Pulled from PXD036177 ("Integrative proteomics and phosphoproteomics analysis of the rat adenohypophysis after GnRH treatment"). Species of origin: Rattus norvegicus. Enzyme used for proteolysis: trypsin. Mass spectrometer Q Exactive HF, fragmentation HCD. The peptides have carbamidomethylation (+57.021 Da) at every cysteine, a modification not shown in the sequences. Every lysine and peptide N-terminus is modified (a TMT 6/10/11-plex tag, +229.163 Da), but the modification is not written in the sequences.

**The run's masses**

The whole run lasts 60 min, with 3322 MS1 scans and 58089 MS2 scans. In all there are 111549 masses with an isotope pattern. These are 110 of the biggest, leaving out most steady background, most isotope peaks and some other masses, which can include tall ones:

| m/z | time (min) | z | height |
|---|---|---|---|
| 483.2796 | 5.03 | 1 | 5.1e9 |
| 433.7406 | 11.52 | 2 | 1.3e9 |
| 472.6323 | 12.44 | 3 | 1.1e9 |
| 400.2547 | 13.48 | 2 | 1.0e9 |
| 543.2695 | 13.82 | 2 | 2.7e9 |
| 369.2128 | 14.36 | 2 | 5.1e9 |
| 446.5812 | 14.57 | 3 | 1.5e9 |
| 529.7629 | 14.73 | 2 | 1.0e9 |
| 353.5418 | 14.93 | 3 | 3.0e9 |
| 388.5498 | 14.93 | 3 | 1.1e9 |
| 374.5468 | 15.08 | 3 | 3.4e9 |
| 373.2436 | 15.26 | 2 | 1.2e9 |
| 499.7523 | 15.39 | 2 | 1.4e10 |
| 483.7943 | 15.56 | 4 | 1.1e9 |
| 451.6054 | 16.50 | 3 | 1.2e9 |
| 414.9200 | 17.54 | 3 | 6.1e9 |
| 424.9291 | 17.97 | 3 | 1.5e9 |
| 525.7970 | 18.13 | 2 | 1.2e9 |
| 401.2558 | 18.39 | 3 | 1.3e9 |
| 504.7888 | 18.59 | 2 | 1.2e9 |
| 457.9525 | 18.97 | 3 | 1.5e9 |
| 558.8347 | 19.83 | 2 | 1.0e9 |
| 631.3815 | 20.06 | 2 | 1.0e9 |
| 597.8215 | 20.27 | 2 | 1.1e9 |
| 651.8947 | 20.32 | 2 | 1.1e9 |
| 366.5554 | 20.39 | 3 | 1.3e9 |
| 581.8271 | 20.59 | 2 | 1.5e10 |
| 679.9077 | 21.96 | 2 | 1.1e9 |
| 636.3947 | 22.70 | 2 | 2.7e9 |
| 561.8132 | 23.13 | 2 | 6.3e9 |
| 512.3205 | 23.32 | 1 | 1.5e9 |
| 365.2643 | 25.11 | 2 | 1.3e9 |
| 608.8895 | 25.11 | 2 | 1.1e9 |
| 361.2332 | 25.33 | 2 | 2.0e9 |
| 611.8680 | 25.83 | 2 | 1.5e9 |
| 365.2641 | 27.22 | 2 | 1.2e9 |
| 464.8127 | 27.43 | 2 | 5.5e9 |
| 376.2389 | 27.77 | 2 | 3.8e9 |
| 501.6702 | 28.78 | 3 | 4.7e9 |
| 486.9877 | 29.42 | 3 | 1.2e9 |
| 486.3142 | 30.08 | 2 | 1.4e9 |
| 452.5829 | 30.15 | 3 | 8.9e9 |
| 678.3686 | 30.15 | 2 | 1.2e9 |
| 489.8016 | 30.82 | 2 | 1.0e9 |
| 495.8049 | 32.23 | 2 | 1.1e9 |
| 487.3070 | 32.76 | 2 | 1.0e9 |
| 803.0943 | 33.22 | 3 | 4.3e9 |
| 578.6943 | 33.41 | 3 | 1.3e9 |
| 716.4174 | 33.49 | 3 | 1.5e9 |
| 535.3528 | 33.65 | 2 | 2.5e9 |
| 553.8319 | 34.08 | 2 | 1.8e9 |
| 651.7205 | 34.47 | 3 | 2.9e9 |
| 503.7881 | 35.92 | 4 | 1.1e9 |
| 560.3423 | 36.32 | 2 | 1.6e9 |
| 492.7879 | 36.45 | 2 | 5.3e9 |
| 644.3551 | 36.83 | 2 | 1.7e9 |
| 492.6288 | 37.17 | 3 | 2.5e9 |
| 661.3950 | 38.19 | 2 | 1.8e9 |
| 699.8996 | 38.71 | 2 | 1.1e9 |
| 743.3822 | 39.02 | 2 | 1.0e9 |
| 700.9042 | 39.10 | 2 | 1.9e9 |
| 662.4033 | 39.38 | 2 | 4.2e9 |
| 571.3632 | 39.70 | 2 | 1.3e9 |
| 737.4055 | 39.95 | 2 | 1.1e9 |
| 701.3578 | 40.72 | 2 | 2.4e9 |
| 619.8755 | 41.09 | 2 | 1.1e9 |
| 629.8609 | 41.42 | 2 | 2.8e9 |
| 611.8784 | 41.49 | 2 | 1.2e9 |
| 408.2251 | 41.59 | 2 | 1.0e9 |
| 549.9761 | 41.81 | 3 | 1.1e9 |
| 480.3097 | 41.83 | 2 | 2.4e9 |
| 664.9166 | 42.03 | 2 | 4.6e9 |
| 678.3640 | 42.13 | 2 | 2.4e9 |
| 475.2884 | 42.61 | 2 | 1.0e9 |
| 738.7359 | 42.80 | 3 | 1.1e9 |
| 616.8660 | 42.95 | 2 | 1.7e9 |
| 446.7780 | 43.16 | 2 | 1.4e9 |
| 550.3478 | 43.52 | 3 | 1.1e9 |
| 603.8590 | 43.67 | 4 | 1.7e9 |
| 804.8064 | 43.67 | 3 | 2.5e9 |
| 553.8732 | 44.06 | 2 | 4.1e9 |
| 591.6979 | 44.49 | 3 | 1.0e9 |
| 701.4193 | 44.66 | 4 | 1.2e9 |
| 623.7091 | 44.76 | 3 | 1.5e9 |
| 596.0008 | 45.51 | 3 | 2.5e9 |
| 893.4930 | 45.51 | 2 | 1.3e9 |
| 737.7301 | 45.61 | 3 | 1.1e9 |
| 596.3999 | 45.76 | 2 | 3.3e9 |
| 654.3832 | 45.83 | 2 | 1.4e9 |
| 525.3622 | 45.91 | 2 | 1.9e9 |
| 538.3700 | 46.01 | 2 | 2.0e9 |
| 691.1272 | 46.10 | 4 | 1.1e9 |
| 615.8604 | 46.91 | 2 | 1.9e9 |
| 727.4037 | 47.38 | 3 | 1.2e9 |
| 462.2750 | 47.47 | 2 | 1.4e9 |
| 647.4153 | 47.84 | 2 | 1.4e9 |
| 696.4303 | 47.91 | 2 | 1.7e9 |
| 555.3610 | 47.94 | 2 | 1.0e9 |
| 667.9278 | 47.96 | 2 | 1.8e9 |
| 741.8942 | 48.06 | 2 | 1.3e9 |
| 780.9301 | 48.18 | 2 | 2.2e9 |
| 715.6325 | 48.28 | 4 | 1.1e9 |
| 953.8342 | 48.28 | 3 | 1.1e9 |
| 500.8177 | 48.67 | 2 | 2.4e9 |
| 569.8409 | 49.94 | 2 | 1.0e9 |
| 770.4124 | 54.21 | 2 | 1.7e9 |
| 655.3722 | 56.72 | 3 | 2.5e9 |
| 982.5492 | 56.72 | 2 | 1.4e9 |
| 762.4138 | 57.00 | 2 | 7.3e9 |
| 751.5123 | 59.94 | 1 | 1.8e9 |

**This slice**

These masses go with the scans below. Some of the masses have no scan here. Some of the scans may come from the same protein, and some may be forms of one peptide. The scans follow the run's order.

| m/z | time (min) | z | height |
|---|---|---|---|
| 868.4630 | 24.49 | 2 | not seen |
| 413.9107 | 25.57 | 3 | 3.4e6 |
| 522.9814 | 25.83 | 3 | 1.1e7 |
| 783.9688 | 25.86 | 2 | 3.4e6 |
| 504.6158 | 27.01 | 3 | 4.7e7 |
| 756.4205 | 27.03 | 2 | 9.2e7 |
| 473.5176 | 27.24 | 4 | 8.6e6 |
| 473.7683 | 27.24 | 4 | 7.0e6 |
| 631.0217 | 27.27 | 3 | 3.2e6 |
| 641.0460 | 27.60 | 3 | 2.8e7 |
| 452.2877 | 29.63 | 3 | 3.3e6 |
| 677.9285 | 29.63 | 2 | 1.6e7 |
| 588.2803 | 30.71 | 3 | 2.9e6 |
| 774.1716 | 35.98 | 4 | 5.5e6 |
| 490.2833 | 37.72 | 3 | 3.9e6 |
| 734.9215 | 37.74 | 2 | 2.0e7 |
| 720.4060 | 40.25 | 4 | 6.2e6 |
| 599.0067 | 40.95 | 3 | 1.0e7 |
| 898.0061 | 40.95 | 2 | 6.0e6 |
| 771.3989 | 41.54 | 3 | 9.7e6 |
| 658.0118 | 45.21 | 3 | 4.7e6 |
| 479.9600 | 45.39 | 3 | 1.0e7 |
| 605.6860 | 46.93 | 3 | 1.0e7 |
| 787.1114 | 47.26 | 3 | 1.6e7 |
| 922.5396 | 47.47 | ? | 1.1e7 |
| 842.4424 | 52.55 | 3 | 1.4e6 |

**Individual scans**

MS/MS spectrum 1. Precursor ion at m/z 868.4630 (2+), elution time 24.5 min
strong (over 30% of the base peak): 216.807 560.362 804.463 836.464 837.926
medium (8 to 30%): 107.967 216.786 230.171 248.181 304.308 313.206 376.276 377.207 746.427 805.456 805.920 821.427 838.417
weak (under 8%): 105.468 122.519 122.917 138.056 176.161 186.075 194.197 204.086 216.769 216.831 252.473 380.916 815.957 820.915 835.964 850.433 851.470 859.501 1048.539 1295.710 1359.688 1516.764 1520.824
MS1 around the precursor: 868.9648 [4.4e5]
Best candidate: M[Oxidation]PM[Oxidation]NAALGEPSK (0.90)
From: FRAS1 related extracellular matrix 2 (Frem2, D3ZG74)
Matched peaks: cleaved tag (230.171), y1 (376.276), b1 (377.207), y3 (560.362), y5 (746.427), p-CH4SO²⁺ (836.464), y6 (859.501), y11-CH4SO (1295.710)

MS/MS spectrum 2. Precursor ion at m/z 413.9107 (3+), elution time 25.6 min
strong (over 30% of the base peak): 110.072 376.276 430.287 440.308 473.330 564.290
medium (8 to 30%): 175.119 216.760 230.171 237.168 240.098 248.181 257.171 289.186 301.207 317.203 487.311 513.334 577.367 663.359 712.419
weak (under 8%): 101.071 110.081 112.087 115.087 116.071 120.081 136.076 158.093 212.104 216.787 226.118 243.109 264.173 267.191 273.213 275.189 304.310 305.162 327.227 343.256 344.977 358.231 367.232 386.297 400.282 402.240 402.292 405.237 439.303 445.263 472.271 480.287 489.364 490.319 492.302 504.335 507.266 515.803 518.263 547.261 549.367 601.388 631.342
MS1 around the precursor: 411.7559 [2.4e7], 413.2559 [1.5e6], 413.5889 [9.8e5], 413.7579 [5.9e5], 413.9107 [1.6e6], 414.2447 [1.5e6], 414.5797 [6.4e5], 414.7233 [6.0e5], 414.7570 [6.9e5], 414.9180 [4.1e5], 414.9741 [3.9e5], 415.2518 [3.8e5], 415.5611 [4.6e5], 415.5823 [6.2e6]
Best candidate: PLHVGGQFR (0.99)
From: FRAS1 related extracellular matrix 2 (Frem2, D3ZG74)
Matched peaks: imm Q (101.071), imm H (110.072), imm R-NH3 (112.087), imm F (120.081), y1-NH3 (158.093), y1 (175.119), cleaved tag (230.171), int GGQ (243.109), b3²⁺ (289.186), y2-NH3 (305.162), b1 (327.227), b5-H2O²⁺ (358.231), b5²⁺ (367.232), b2 (440.308), y4 (507.266), y5-NH3 (547.261), a3 (549.367), y5 (564.290), b3 (577.367), y6 (663.359)

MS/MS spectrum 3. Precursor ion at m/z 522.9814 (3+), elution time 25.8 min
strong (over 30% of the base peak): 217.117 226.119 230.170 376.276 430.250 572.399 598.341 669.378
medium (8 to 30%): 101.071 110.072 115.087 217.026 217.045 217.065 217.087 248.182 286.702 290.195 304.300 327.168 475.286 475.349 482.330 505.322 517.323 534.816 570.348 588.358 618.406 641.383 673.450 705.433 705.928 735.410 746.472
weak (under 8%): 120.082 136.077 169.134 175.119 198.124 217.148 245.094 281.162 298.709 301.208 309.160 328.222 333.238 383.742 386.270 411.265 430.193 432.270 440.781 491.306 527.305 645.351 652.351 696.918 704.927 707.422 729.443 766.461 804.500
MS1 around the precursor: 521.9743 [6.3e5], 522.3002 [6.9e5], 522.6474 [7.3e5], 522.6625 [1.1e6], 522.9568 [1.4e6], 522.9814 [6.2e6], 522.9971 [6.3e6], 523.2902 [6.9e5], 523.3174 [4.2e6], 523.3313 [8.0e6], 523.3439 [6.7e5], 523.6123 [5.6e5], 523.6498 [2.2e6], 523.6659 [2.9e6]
Best candidate: AEPAAPQTPVK (0.99)
From: Myosin light chain 6B like 1 (Myl6bl1, D3ZHA7)
Matched peaks: imm Q (101.071), int PQ-CO (198.124), int PQ (226.119), cleaved tag (230.170), y3²⁺ (286.702), b1 (301.208), int PQT (327.168), y4-H2O²⁺ (328.222), y1 (376.276), b2 (430.250), y6-H2O²⁺ (440.781), y2 (475.349), b3 (527.305), a4 (570.348), y3 (572.399), b4 (598.341), a5 (641.383), b5 (669.378), y4 (673.450)

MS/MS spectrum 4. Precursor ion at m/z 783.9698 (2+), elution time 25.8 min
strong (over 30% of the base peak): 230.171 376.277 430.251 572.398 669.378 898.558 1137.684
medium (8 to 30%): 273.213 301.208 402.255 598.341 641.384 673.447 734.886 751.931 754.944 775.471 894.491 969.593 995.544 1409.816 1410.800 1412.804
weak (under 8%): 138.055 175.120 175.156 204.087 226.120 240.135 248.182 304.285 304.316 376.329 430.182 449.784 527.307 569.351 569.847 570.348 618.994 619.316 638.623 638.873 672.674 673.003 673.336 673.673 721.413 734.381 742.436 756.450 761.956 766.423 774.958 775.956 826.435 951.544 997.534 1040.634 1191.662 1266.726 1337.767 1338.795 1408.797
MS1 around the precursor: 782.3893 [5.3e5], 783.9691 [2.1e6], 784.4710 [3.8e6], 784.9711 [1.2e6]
Same neutral mass as scan 3, at another charge and at about the same time. The peaks in common include that scan's b1, b2, b3, b4, b5, y1, y3 and y4.
Best candidate: AEPAAPQTPVK (0.99)
From: Myosin light chain 6B like 1 (Myl6bl1, D3ZHA7)
Matched peaks: int PQ (226.120), cleaved tag (230.171), int PAA (240.135), a1 (273.213), b1 (301.208), y1 (376.277), a2 (402.255), b2 (430.251), y6²⁺ (449.784), b3 (527.307), y9²⁺ (569.351), a4 (570.348), y3 (572.398), b4 (598.341), a5 (641.384), b5 (669.378), y4 (673.447), p-H2O²⁺ (774.958), b7 (894.491), y6 (898.558), y7 (969.593), b8 (995.544), y8 (1040.634), y9 (1137.684), b10 (1191.662), y10 (1266.726)

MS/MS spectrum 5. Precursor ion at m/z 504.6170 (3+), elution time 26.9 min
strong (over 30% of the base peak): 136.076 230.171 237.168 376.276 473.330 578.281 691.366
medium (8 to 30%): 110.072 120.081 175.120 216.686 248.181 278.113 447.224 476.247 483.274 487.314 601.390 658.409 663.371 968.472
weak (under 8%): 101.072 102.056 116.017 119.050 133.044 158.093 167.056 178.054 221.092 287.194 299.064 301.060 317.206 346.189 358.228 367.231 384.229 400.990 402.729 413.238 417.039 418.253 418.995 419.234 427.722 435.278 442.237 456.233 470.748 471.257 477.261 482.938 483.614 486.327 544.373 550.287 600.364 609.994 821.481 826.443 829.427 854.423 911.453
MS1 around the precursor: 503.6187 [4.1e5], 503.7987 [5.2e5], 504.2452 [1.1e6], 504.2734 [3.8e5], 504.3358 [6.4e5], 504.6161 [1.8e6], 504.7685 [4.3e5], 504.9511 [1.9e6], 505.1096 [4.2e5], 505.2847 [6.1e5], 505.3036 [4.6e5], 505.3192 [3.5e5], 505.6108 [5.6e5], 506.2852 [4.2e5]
Best candidate: STCIYGGAPK (0.99)
From: Probable ATP-dependent RNA helicase DDX5 (Ddx5, A0A8I6G4Y3)
Matched peaks: imm C(cam) (133.044), imm Y (136.076), int YG (221.092), cleaved tag (230.171), y2²⁺ (237.168), int YGG (278.113), b1 (317.206), y1 (376.276), y6-NH3²⁺ (402.729), b2 (418.253), y2 (473.330), y3 (544.373), a3 (550.287), b3 (578.281), y4 (601.390), y5 (658.409), a4 (663.371), b4 (691.366), y6 (821.481), b5 (854.423), b6 (911.453), b7 (968.472)

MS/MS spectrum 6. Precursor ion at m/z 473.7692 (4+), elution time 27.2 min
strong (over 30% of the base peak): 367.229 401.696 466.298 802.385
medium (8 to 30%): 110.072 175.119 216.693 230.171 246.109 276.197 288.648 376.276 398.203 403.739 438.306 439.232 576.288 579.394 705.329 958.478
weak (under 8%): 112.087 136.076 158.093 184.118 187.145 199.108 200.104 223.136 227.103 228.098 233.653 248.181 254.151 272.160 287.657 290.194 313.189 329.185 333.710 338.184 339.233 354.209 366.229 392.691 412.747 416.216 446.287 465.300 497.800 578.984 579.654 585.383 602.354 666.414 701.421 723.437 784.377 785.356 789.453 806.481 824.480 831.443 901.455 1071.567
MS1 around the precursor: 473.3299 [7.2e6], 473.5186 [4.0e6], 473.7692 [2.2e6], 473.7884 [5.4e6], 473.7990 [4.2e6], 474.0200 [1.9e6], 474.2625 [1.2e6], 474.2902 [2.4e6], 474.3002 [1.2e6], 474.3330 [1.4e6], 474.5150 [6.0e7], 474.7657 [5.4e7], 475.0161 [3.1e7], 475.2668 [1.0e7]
Best candidate: ILEMDKEENRR as its M+1 isotope (0.60)
From: RNA demethylase ALKBH5 (Alkbh5, D3ZKD3), if the peptide is right
Matched peaks: imm R-NH3 (112.087), y1-NH3 (158.093), y1 (175.119), y3²⁺ (223.136), cleaved tag (230.171), y4²⁺ (287.657), y6³⁺ (354.209), b3 (585.383), b5 (831.443)

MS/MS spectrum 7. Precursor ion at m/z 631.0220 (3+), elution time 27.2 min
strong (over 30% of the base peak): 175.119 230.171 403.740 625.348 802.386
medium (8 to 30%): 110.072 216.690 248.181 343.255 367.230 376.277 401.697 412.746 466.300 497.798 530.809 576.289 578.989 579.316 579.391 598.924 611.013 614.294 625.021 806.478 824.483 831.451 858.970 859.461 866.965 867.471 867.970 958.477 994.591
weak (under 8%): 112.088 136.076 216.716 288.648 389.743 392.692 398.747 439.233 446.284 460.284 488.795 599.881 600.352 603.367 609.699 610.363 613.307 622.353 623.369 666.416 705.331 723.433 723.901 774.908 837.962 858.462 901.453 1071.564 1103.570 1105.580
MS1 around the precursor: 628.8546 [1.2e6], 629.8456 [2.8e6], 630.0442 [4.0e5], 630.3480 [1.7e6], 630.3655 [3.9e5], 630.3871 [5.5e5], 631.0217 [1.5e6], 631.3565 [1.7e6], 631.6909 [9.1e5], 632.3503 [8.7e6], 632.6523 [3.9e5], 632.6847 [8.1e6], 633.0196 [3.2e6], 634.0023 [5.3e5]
Best candidate: ILEMDKEENRR (0.90)
From: RNA demethylase ALKBH5 (Alkbh5, D3ZKD3)
Matched peaks: imm R-NH3 (112.088), y1 (175.119), cleaved tag (230.171), b1 (343.255), y6²⁺ (530.809), y7-H2O²⁺ (579.316), p-H2O³⁺ (625.021), p-NH3³⁺ (625.348), b8²⁺ (723.901), y10²⁺ (774.908), b5 (831.451), b10²⁺ (858.970)

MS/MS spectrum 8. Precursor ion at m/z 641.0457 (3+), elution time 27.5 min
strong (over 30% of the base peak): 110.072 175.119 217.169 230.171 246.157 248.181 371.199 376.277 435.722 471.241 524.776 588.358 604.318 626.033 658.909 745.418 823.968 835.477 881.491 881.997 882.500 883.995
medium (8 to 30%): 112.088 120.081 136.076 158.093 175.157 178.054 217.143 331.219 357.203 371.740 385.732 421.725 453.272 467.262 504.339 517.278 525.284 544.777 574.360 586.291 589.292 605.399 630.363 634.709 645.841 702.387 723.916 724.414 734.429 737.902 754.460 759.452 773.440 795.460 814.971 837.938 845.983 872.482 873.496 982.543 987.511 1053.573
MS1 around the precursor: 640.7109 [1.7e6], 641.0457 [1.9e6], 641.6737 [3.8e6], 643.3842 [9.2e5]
Best candidate: TGTDLTKPSSVTVR as its M+1 isotope (0.98)
From: FRAS1 related extracellular matrix 2 (Frem2, D3ZG74)
Matched peaks: imm R-NH3 (112.088), y1-NH3 (158.093), y1 (175.119), cleaved tag (230.171), b1 (331.219), b7²⁺ (588.358), b4 (604.318), y6-H2O (630.363), p-H2O³⁺ (634.709), y10²⁺ (658.909), b10²⁺ (723.916), b10²⁺ 13C (724.414), y7 (745.418), b11²⁺ (773.440), y13²⁺ (795.460), b12-H2O²⁺ (814.971), b12²⁺ (823.968), b13²⁺ (873.496)

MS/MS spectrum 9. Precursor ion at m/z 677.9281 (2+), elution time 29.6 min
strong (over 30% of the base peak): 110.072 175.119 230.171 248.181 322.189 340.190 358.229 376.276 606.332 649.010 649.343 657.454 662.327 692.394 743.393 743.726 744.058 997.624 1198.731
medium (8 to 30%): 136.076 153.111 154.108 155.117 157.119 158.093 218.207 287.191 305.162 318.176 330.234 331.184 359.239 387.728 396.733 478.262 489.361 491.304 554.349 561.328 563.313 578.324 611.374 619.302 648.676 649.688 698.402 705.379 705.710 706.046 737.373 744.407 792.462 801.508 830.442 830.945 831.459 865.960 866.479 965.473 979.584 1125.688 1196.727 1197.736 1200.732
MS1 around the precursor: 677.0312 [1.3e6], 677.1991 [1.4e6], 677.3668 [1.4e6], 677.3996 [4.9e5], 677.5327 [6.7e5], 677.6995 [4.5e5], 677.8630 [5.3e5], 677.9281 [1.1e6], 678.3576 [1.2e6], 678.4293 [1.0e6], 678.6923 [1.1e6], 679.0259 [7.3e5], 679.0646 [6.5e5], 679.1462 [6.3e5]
Best candidate: GAPVGSPALK (0.99)
From: FRAS1 related extracellular matrix 2 (Frem2, D3ZG74)
Matched peaks: cleaved tag (230.171), b1 (287.191), a2 (330.234), b2 (358.229), y1 (376.276), y2 (489.361), b4 (554.349), b5 (611.374), y4 (657.454), b6 (698.402), y6 (801.508), b8 (866.479), b9 (979.584), y8 (997.624)

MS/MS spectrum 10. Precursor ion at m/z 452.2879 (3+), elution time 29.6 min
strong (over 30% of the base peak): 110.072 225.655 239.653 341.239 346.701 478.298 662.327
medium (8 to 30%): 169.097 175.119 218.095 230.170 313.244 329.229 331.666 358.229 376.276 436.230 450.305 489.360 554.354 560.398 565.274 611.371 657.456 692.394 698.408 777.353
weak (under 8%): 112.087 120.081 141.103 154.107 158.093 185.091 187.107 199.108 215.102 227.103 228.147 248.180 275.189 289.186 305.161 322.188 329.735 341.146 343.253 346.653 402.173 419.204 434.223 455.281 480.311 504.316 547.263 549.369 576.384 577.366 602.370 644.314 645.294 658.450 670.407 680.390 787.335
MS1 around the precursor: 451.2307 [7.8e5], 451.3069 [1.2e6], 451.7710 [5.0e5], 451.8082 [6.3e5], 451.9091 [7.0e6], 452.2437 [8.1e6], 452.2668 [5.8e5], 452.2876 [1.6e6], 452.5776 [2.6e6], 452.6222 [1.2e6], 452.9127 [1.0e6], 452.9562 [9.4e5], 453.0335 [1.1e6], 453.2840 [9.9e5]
The same neutral mass as scan 9, in a different charge state and at about the same time. Recurring here: scan 9's b2, b4, b5, b6, y1, y2 and y4.
Best candidate: GAPVGSPALK (0.99)
From: FRAS1 related extracellular matrix 2 (Frem2, D3ZG74)
Matched peaks: cleaved tag (230.170), y4²⁺ (329.229), b2 (358.229), y1 (376.276), b3 (455.281), y2 (489.360), b4 (554.354), y3 (560.398), b5 (611.371), y4 (657.456), a6 (670.407), b6-H2O (680.390), b6 (698.408)
Apparently also in the isolation window: LHVDPENFR (3+), giving y1 (175.119), y2 (322.188), y3 (436.230), b2 (480.311), y4 (565.274), y5 (662.327), y6 (777.353)

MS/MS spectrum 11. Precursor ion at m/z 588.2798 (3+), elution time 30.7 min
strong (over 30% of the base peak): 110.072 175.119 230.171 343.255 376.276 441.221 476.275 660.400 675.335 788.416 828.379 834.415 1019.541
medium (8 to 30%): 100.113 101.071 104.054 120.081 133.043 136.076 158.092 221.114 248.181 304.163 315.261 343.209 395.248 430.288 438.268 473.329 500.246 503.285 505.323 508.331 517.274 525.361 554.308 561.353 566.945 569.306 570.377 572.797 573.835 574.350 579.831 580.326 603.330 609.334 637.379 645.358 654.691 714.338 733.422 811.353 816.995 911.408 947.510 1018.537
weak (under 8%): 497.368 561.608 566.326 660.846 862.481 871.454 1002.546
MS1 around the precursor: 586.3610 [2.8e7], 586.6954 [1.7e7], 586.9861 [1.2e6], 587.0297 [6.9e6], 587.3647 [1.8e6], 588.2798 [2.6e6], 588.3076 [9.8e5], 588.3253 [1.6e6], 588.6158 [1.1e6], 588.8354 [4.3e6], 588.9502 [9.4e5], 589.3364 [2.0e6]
Best candidate: LCGDLM[Oxidation]NCLHER (0.99)
From: Protein kinase C and casein kinase substrate in neurons 2 protein (Pacsin2, Q9QY17)
Matched peaks: imm M (104.054), imm H (110.072), imm C(cam) (133.043), y1-NH3 (158.092), y1 (175.119), y3²⁺ (221.114), cleaved tag (230.171), y2 (304.163), a1 (315.261), b1 (343.255), y3 (441.221), b2 (503.285), y4 (554.308), p-CH4SO³⁺ (566.945), b4 (675.335), y5 (714.338), b5 (788.416), y6-NH3 (811.353), y6 (828.379), b6-CH4SO (871.454)

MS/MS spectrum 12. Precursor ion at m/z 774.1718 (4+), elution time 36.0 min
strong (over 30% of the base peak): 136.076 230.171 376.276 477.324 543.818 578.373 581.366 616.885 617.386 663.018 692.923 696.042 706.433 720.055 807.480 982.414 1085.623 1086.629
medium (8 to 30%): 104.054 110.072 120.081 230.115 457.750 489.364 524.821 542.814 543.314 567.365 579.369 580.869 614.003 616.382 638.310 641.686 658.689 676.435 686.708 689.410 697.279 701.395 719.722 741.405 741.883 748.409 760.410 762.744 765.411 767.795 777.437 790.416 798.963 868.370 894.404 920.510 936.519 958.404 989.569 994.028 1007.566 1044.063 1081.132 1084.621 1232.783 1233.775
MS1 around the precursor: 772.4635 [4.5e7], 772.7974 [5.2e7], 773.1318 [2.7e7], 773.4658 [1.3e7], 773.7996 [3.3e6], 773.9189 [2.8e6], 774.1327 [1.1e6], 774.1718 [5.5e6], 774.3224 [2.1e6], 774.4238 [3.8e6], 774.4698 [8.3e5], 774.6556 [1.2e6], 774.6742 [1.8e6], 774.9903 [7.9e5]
Best candidate: EAFTVHLKPDENM[Oxidation]VAETQTTK as its M+1 isotope (0.99)
From: FRAS1 related extracellular matrix 2 (Frem2, D3ZG74)
Matched peaks: imm M (104.054), imm H (110.072), imm F (120.081), int TQ (230.115), cleaved tag (230.171), y1 (376.276), b6²⁺ (457.750), y2 (477.324), y3 (578.373), b12³⁺ (614.003), b13³⁺ (663.018), y4-NH3 (689.410), b8²⁺ (692.923), b14³⁺ (696.042), y4 (706.433), b15³⁺ (719.722), b15³⁺ 13C (720.055), b16³⁺ (762.744), b5 (777.437), b10²⁺ (798.963), y5 (807.480), b12²⁺ (920.510), y6 (936.519), b13²⁺ (994.028), y7 (1007.566)

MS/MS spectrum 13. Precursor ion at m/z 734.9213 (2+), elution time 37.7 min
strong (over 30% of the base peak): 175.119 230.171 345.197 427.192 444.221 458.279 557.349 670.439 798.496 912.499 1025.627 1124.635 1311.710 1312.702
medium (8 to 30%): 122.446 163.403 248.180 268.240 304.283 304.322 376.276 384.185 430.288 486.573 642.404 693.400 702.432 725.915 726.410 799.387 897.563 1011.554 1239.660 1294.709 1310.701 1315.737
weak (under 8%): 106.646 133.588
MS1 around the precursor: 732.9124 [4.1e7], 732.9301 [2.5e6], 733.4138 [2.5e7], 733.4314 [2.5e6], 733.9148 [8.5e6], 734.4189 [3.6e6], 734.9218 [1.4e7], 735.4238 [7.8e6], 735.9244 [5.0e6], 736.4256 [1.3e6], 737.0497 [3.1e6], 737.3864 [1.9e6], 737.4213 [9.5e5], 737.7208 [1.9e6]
Best candidate: DLVLQVQPGDR (0.99)
From: FRAS1 related extracellular matrix 2 (Frem2, D3ZG74)
Matched peaks: y1 (175.119), cleaved tag (230.171), b1 (345.197), y4-NH3 (427.192), a2 (430.288), y4 (444.221), b2 (458.279), b3 (557.349), b4 (670.439), p-H2O²⁺ (725.915), p-NH3²⁺ (726.410), b5 (798.496), b6 (897.563), y8 (912.499), y9 (1011.554), b7 (1025.627), y10 (1124.635), b10 (1294.709)

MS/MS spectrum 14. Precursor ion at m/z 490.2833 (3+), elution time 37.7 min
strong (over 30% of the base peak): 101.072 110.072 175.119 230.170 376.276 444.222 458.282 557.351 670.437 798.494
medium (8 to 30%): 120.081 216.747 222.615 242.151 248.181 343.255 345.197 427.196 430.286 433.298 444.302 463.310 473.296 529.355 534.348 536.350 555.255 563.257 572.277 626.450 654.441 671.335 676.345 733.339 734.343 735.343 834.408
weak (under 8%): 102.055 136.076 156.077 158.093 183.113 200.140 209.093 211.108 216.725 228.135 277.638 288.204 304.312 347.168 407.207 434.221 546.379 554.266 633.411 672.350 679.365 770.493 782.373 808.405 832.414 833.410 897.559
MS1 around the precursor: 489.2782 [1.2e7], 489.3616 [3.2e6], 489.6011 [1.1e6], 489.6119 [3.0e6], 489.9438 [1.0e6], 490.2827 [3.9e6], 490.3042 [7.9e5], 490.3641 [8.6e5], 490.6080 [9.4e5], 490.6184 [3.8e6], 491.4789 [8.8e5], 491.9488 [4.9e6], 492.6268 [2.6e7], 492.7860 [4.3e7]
Same neutral mass as scan 13, at another charge and at about the same time. Recurring here: scan 13's b1, b2, b3, b4, b5, b6, y1 and y4.
Best candidate: DLVLQVQPGDR (0.99)
From: FRAS1 related extracellular matrix 2 (Frem2, D3ZG74)
Matched peaks: imm Q (101.072), y1-NH3 (158.093), y1 (175.119), int QV-CO (200.140), y4²⁺ (222.615), int QV (228.135), cleaved tag (230.170), int LQ (242.151), y5-H2O²⁺ (277.638), b1 (345.197), y3 (347.168), y4-NH3 (427.196), a2 (430.286), y4 (444.222), b2 (458.282), a3 (529.355), y5-H2O (554.266), y5-NH3 (555.255), b3 (557.351), y5 (572.277), b4 (670.437), a5 (770.493), y7-NH3 (782.373), b5 (798.494), b6 (897.559)

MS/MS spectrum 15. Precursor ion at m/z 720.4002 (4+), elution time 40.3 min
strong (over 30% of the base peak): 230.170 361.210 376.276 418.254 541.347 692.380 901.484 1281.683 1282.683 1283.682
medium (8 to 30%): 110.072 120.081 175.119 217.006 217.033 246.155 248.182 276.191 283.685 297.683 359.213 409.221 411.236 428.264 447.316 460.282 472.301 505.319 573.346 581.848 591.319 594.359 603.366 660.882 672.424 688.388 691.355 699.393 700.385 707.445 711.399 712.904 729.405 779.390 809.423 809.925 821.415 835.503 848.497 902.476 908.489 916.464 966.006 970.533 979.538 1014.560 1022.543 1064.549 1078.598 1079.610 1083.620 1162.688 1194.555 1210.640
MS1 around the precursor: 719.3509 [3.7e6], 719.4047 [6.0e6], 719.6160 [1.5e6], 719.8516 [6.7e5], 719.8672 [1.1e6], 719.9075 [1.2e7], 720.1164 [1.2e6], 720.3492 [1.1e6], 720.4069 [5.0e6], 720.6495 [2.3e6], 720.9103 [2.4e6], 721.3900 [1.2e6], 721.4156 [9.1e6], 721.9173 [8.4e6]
Best candidate: HNILQIVDVCHDVEKDEK (0.99)
From: Probable ATP-dependent RNA helicase DDX5 (Ddx5, A0A8I6G4Y3)
Matched peaks: imm H (110.072), cleaved tag (230.170), b3²⁺ (297.683), y1 (376.276), b5²⁺ (418.254), y2 (505.319), b8²⁺ (581.848), b3 (594.359), y6²⁺ (603.366), y7²⁺ (660.882), b4 (707.445), b10²⁺ (711.399), y8²⁺ (729.405), y9²⁺ (809.423), y9²⁺ 13C (809.925), b5 (835.503), y11²⁺ (916.464), y12²⁺ (966.006), y13²⁺ (1022.543), b8 (1162.688)

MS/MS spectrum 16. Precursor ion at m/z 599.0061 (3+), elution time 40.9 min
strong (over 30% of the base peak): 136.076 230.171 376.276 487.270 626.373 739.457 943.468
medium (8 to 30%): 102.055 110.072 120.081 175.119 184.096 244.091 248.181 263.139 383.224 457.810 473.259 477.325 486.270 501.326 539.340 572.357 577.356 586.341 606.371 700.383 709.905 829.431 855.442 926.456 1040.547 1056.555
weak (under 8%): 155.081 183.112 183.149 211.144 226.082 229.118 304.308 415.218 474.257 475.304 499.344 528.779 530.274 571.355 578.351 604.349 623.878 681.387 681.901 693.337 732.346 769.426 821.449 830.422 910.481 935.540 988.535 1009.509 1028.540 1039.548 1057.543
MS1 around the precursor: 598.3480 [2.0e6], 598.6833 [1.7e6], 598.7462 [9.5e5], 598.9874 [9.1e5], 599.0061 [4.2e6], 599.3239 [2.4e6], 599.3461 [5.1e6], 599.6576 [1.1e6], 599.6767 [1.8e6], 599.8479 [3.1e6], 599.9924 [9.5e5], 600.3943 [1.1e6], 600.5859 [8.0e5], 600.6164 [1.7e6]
Best candidate: QDLNENLISYK (0.99)
From: FRAS1 related extracellular matrix 2 (Frem2, D3ZG74)
Matched peaks: imm E (102.055), imm Y (136.076), int NE-H2O (226.082), int DL (229.118), cleaved tag (230.171), int NE (244.091), y1 (376.276), b2 (473.259), y2 (539.340), b3 (586.341), y3 (626.373), b4 (700.383), y4 (739.457), b5 (829.431), b6 (943.468), b7 (1056.555)

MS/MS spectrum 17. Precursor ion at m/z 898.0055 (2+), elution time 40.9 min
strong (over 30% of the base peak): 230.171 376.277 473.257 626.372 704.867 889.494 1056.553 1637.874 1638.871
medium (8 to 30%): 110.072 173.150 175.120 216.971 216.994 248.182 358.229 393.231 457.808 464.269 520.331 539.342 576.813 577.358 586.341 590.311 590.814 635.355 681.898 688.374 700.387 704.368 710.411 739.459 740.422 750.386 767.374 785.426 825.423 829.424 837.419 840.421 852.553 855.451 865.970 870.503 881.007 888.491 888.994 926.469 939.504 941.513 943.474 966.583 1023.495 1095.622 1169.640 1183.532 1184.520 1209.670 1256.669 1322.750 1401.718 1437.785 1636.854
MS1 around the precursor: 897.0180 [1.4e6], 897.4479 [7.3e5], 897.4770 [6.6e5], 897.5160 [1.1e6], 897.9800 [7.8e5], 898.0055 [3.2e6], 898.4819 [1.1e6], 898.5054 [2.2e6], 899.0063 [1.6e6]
The same neutral mass as scan 16, at another charge and at about the same time. Shared peaks include scan 16's b4, b5, b6, b7, y1, y2, y3 and y4.
Best candidate: QDLNENLISYK (0.99)
From: FRAS1 related extracellular matrix 2 (Frem2, D3ZG74)
Matched peaks: cleaved tag (230.171), b1 (358.229), y1 (376.277), b2 (473.257), y2 (539.342), b3 (586.341), y3 (626.372), b4 (700.387), y4 (739.459), b5 (829.424), p-H2O²⁺ (888.994), p-NH3²⁺ (889.494), b6 (943.474), y6 (966.583), b7 (1056.553), y7 (1095.622), b8 (1169.640), y8 (1209.670), b9 (1256.669), y9 (1322.750), b10-H2O (1401.718), y10 (1437.785)
Apparently also in the isolation window: YALYDATYETK (2+), giving b2 (464.269), b3 (577.358), b4 (740.422), b5 (855.451), y6 (941.513)

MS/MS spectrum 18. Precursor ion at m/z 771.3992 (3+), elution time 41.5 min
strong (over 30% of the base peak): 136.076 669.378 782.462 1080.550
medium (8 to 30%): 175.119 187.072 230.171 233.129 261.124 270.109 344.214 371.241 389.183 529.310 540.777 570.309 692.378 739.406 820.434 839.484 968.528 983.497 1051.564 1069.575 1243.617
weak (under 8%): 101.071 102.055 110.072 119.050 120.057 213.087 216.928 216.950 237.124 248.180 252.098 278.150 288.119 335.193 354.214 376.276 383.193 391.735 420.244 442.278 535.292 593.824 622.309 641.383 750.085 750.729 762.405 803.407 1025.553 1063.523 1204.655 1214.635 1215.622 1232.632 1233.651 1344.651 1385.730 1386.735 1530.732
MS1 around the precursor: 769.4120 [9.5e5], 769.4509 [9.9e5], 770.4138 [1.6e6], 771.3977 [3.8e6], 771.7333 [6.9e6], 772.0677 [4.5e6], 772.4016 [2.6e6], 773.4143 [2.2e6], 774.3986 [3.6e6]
Best candidate: NPEVIGETYPYQYSAPVR (0.99)
From: FRAS1 related extracellular matrix 2 (Frem2, D3ZG74)
Matched peaks: imm Q (101.071), imm E (102.055), imm Y (136.076), y1 (175.119), int GE (187.072), cleaved tag (230.171), int YP-CO (233.129), int YP (261.124), int GET-H2O (270.109), int GET (288.119), b1 (344.214), y3-NH3 (354.214), y3 (371.241), int PYQ (389.183), y4 (442.278), y5 (529.310), y9²⁺ (540.777), b3 (570.309), y10²⁺ (622.309), a4 (641.383), b4 (669.378), y6 (692.378), b5 (782.462), y7-NH3 (803.407), y7 (820.434), b6 (839.484), b7 (968.528), y8 (983.497), b8-H2O (1051.564), y9-NH3 (1063.523), b8 (1069.575), y9 (1080.550), b9-H2O (1214.635), b9-NH3 (1215.622), b9 (1232.632), y10 (1243.617), y11 (1344.651), y13 (1530.732)

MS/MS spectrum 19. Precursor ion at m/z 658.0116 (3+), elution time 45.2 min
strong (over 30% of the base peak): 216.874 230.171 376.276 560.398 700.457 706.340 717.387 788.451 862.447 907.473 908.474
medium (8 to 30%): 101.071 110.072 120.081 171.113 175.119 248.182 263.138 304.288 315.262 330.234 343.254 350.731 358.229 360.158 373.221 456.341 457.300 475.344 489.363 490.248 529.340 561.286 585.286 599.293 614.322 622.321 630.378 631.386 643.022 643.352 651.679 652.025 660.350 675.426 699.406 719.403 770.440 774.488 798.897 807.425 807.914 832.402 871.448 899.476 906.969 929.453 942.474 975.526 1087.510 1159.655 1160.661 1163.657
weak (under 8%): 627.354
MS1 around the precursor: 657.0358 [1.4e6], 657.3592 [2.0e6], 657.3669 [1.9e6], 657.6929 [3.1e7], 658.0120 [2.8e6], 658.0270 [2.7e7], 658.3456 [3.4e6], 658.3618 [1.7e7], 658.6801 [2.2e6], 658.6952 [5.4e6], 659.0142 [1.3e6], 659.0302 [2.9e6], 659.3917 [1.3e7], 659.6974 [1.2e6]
Best candidate: WLTSAPTGPDGVASPMR (0.90)
From: FRAS1 related extracellular matrix 2 (Frem2, D3ZG74)
Matched peaks: y1 (175.119), cleaved tag (230.171), y4 (490.248), b2 (529.340), y5 (561.286), b3 (630.378), y6 (660.350), b4-H2O (699.406), b5-H2O (770.440), b5 (788.451), y8 (832.402), y9 (929.453), y11 (1087.510)

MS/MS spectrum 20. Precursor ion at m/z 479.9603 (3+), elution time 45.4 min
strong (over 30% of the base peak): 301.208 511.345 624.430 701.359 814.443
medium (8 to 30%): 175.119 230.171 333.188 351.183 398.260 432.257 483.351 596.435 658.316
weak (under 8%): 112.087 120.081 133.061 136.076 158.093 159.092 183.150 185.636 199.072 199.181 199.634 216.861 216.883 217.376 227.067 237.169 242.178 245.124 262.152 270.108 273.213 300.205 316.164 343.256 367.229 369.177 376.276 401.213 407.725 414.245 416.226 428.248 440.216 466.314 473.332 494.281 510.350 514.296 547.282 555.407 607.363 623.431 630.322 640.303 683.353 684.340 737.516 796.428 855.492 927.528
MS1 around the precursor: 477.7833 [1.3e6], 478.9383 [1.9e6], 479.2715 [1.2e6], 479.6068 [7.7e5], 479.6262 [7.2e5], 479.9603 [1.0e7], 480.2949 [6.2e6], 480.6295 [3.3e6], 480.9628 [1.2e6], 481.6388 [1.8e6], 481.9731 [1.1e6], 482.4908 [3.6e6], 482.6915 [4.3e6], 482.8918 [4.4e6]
Best candidate: APILIAT[Dehydrated]DVASR (0.85)
From: Probable ATP-dependent RNA helicase DDX5 (Ddx5, A0A8I6G4Y3)
Matched peaks: imm R-NH3 (112.087), y1-NH3 (158.093), y1 (175.119), int T[Dehydrated]D (199.072), cleaved tag (230.171), y2-NH3 (245.124), y2 (262.152), int AT[Dehydrated]D (270.108), a1 (273.213), b1 (301.208), y3-NH3 (316.164), y3 (333.188), y7²⁺ (351.183), int AT[Dehydrated]DV (369.177), b2 (398.260), y8²⁺ (407.725), y4-H2O (414.245), y4 (432.257), a3 (483.351), b3 (511.345), y5 (547.282), a4 (596.435), b4 (624.430), y6 (630.322), y7-H2O (683.353), y7 (701.359), b5 (737.516), y8-H2O (796.428), y8 (814.443), y9 (927.528)

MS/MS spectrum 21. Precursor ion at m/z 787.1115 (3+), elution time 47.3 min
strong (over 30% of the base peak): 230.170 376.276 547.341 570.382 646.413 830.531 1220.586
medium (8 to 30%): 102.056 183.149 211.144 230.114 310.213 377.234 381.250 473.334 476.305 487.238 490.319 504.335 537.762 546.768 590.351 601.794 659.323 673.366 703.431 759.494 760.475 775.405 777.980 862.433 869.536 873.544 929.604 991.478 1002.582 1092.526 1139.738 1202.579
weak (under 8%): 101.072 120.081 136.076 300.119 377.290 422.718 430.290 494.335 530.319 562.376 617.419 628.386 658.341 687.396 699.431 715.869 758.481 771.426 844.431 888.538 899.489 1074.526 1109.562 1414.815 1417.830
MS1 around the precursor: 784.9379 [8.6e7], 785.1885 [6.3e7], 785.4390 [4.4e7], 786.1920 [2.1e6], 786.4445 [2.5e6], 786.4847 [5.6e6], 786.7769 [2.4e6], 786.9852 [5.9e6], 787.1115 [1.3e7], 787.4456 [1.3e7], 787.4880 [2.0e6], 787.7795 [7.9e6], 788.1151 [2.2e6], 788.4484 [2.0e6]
Best candidate: TVSEESETQPLVALVGNK (0.99)
From: Ras-related protein Rab-28 (Rab28, P51158)
Matched peaks: imm Q (101.072), imm E (102.056), int PL-CO (183.149), int PL (211.144), int TQ (230.114), cleaved tag (230.170), int PLV (310.213), y1 (376.276), int PLVA (381.250), b2 (430.290), y2 (490.319), int PLVAL (494.335), y3-NH3 (530.319), y3 (547.341), y4 (646.413), y5 (759.494), b5 (775.405), y6 (830.531), b6-H2O (844.431), b6 (862.433), y7 (929.604), b7 (991.478), b8-H2O (1074.526), b8 (1092.526), y9 (1139.738), b9-H2O (1202.579), b9 (1220.586)
Apparently also in the isolation window: FVNLGIEPPK (2+), giving b2 (476.305), y3 (570.382), b3 (590.351), b4 (703.431), y6 (869.536), b6 (873.544), b7 (1002.582)

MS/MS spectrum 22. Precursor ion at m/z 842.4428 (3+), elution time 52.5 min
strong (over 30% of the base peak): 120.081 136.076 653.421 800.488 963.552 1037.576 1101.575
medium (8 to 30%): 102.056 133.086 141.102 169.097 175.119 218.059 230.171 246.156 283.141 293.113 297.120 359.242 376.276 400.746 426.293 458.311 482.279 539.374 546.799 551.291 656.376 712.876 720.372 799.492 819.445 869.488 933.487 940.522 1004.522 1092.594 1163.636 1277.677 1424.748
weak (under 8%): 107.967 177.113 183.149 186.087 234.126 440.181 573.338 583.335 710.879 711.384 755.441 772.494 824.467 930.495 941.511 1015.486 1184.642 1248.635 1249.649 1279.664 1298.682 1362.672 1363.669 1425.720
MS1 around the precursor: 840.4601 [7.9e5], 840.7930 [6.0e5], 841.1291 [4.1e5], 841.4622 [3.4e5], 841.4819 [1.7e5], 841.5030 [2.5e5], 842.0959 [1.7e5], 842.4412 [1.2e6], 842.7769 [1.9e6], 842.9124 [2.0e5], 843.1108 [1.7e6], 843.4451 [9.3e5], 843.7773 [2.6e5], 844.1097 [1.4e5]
Best candidate: PVLNFYEANFPANVM[Oxidation]DVIAR (0.99)
From: Probable ATP-dependent RNA helicase DDX5 (Ddx5, A0A8I6G4Y3)
Matched peaks: imm E (102.056), imm F (120.081), imm Y (136.076), int PA-CO (141.102), int PA (169.097), y1 (175.119), int AN (186.087), cleaved tag (230.171), y2 (246.156), int PAN (283.141), int YE (293.113), y3 (359.242), b2 (426.293), int FYE (440.181), y4 (458.311), b3 (539.374), y10²⁺ (551.291), y5 (573.338), b4 (653.421), y6-CH4SO (656.376), y6 (720.372), y7-CH4SO (755.441), a5 (772.494), b5 (800.488), y7 (819.445), y8-CH4SO (869.488), y8 (933.487), y9-CH4SO (940.522), b6 (963.552), y9 (1004.522), y10-CH4SO (1037.576), b7 (1092.594), y10 (1101.575), b8 (1163.636), y11-CH4SO (1184.642), y11 (1248.635), b9 (1277.677), y12-CH4SO (1298.682), y12 (1362.672), y12 13C (1363.669), b10 (1424.748)

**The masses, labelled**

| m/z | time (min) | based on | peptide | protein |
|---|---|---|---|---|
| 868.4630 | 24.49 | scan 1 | M[Oxidation]PM[Oxidation]NAALGEPSK | Frem2 |
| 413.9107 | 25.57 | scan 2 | PLHVGGQFR | Frem2 |
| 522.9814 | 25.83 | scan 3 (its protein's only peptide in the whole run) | AEPAAPQTPVK | Myl6bl1 (rests on one peptide) |
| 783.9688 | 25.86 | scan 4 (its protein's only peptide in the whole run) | AEPAAPQTPVK | Myl6bl1 (rests on one peptide) |
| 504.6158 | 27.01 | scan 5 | STCIYGGAPK | Ddx5 |
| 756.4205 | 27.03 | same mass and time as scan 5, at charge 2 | STCIYGGAPK | Ddx5 |
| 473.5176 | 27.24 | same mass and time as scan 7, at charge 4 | ILEMDKEENRR | Alkbh5 |
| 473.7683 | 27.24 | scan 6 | ILEMDKEENRR as its M+1 isotope (uncertain) | Alkbh5, if the peptide is right |
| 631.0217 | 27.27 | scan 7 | ILEMDKEENRR | Alkbh5 |
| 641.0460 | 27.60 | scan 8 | TGTDLTKPSSVTVR as its M+1 isotope | Frem2 |
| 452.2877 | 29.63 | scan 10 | GAPVGSPALK | Frem2 |
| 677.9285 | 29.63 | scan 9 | GAPVGSPALK | Frem2 |
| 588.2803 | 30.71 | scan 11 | LCGDLM[Oxidation]NCLHER | Pacsin2 |
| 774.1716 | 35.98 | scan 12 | EAFTVHLKPDENM[Oxidation]VAETQTTK as its M+1 isotope | Frem2 |
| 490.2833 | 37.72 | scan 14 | DLVLQVQPGDR | Frem2 |
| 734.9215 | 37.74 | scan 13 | DLVLQVQPGDR | Frem2 |
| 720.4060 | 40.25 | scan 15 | HNILQIVDVCHDVEKDEK | Ddx5 |
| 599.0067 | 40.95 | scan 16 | QDLNENLISYK | Frem2 |
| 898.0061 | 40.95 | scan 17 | QDLNENLISYK | Frem2 |
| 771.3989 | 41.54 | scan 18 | NPEVIGETYPYQYSAPVR | Frem2 |
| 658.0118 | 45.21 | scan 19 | WLTSAPTGPDGVASPMR | Frem2 |
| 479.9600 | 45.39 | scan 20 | APILIAT[Dehydrated]DVASR | Ddx5 |
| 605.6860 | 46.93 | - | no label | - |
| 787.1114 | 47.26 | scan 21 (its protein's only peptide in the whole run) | TVSEESETQPLVALVGNK | Rab28 (rests on one peptide) |
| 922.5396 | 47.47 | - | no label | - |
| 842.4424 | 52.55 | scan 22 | PVLNFYEANFPANVM[Oxidation]DVIAR | Ddx5 |

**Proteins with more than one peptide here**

- Scans 1, 2, 8, 9, 10, 12, 13, 14, 16, 17, 18 and 19: 9 peptides of FRAS1 related extracellular matrix 2 (Frem2, D3ZG74). These scans cover residues 151-161, 347-356, 936-944, 1648-1658, 2086-2099, 2157-2168, 2388-2408, 2488-2504 and 2655-2672 of its 3224 residues.
- Scans 5, 15, 20 and 22: 4 peptides of Probable ATP-dependent RNA helicase DDX5 (Ddx5, A0A8I6G4Y3). These scans cover residues 94-113, 200-209, 313-330 and 394-405 of its 617 residues.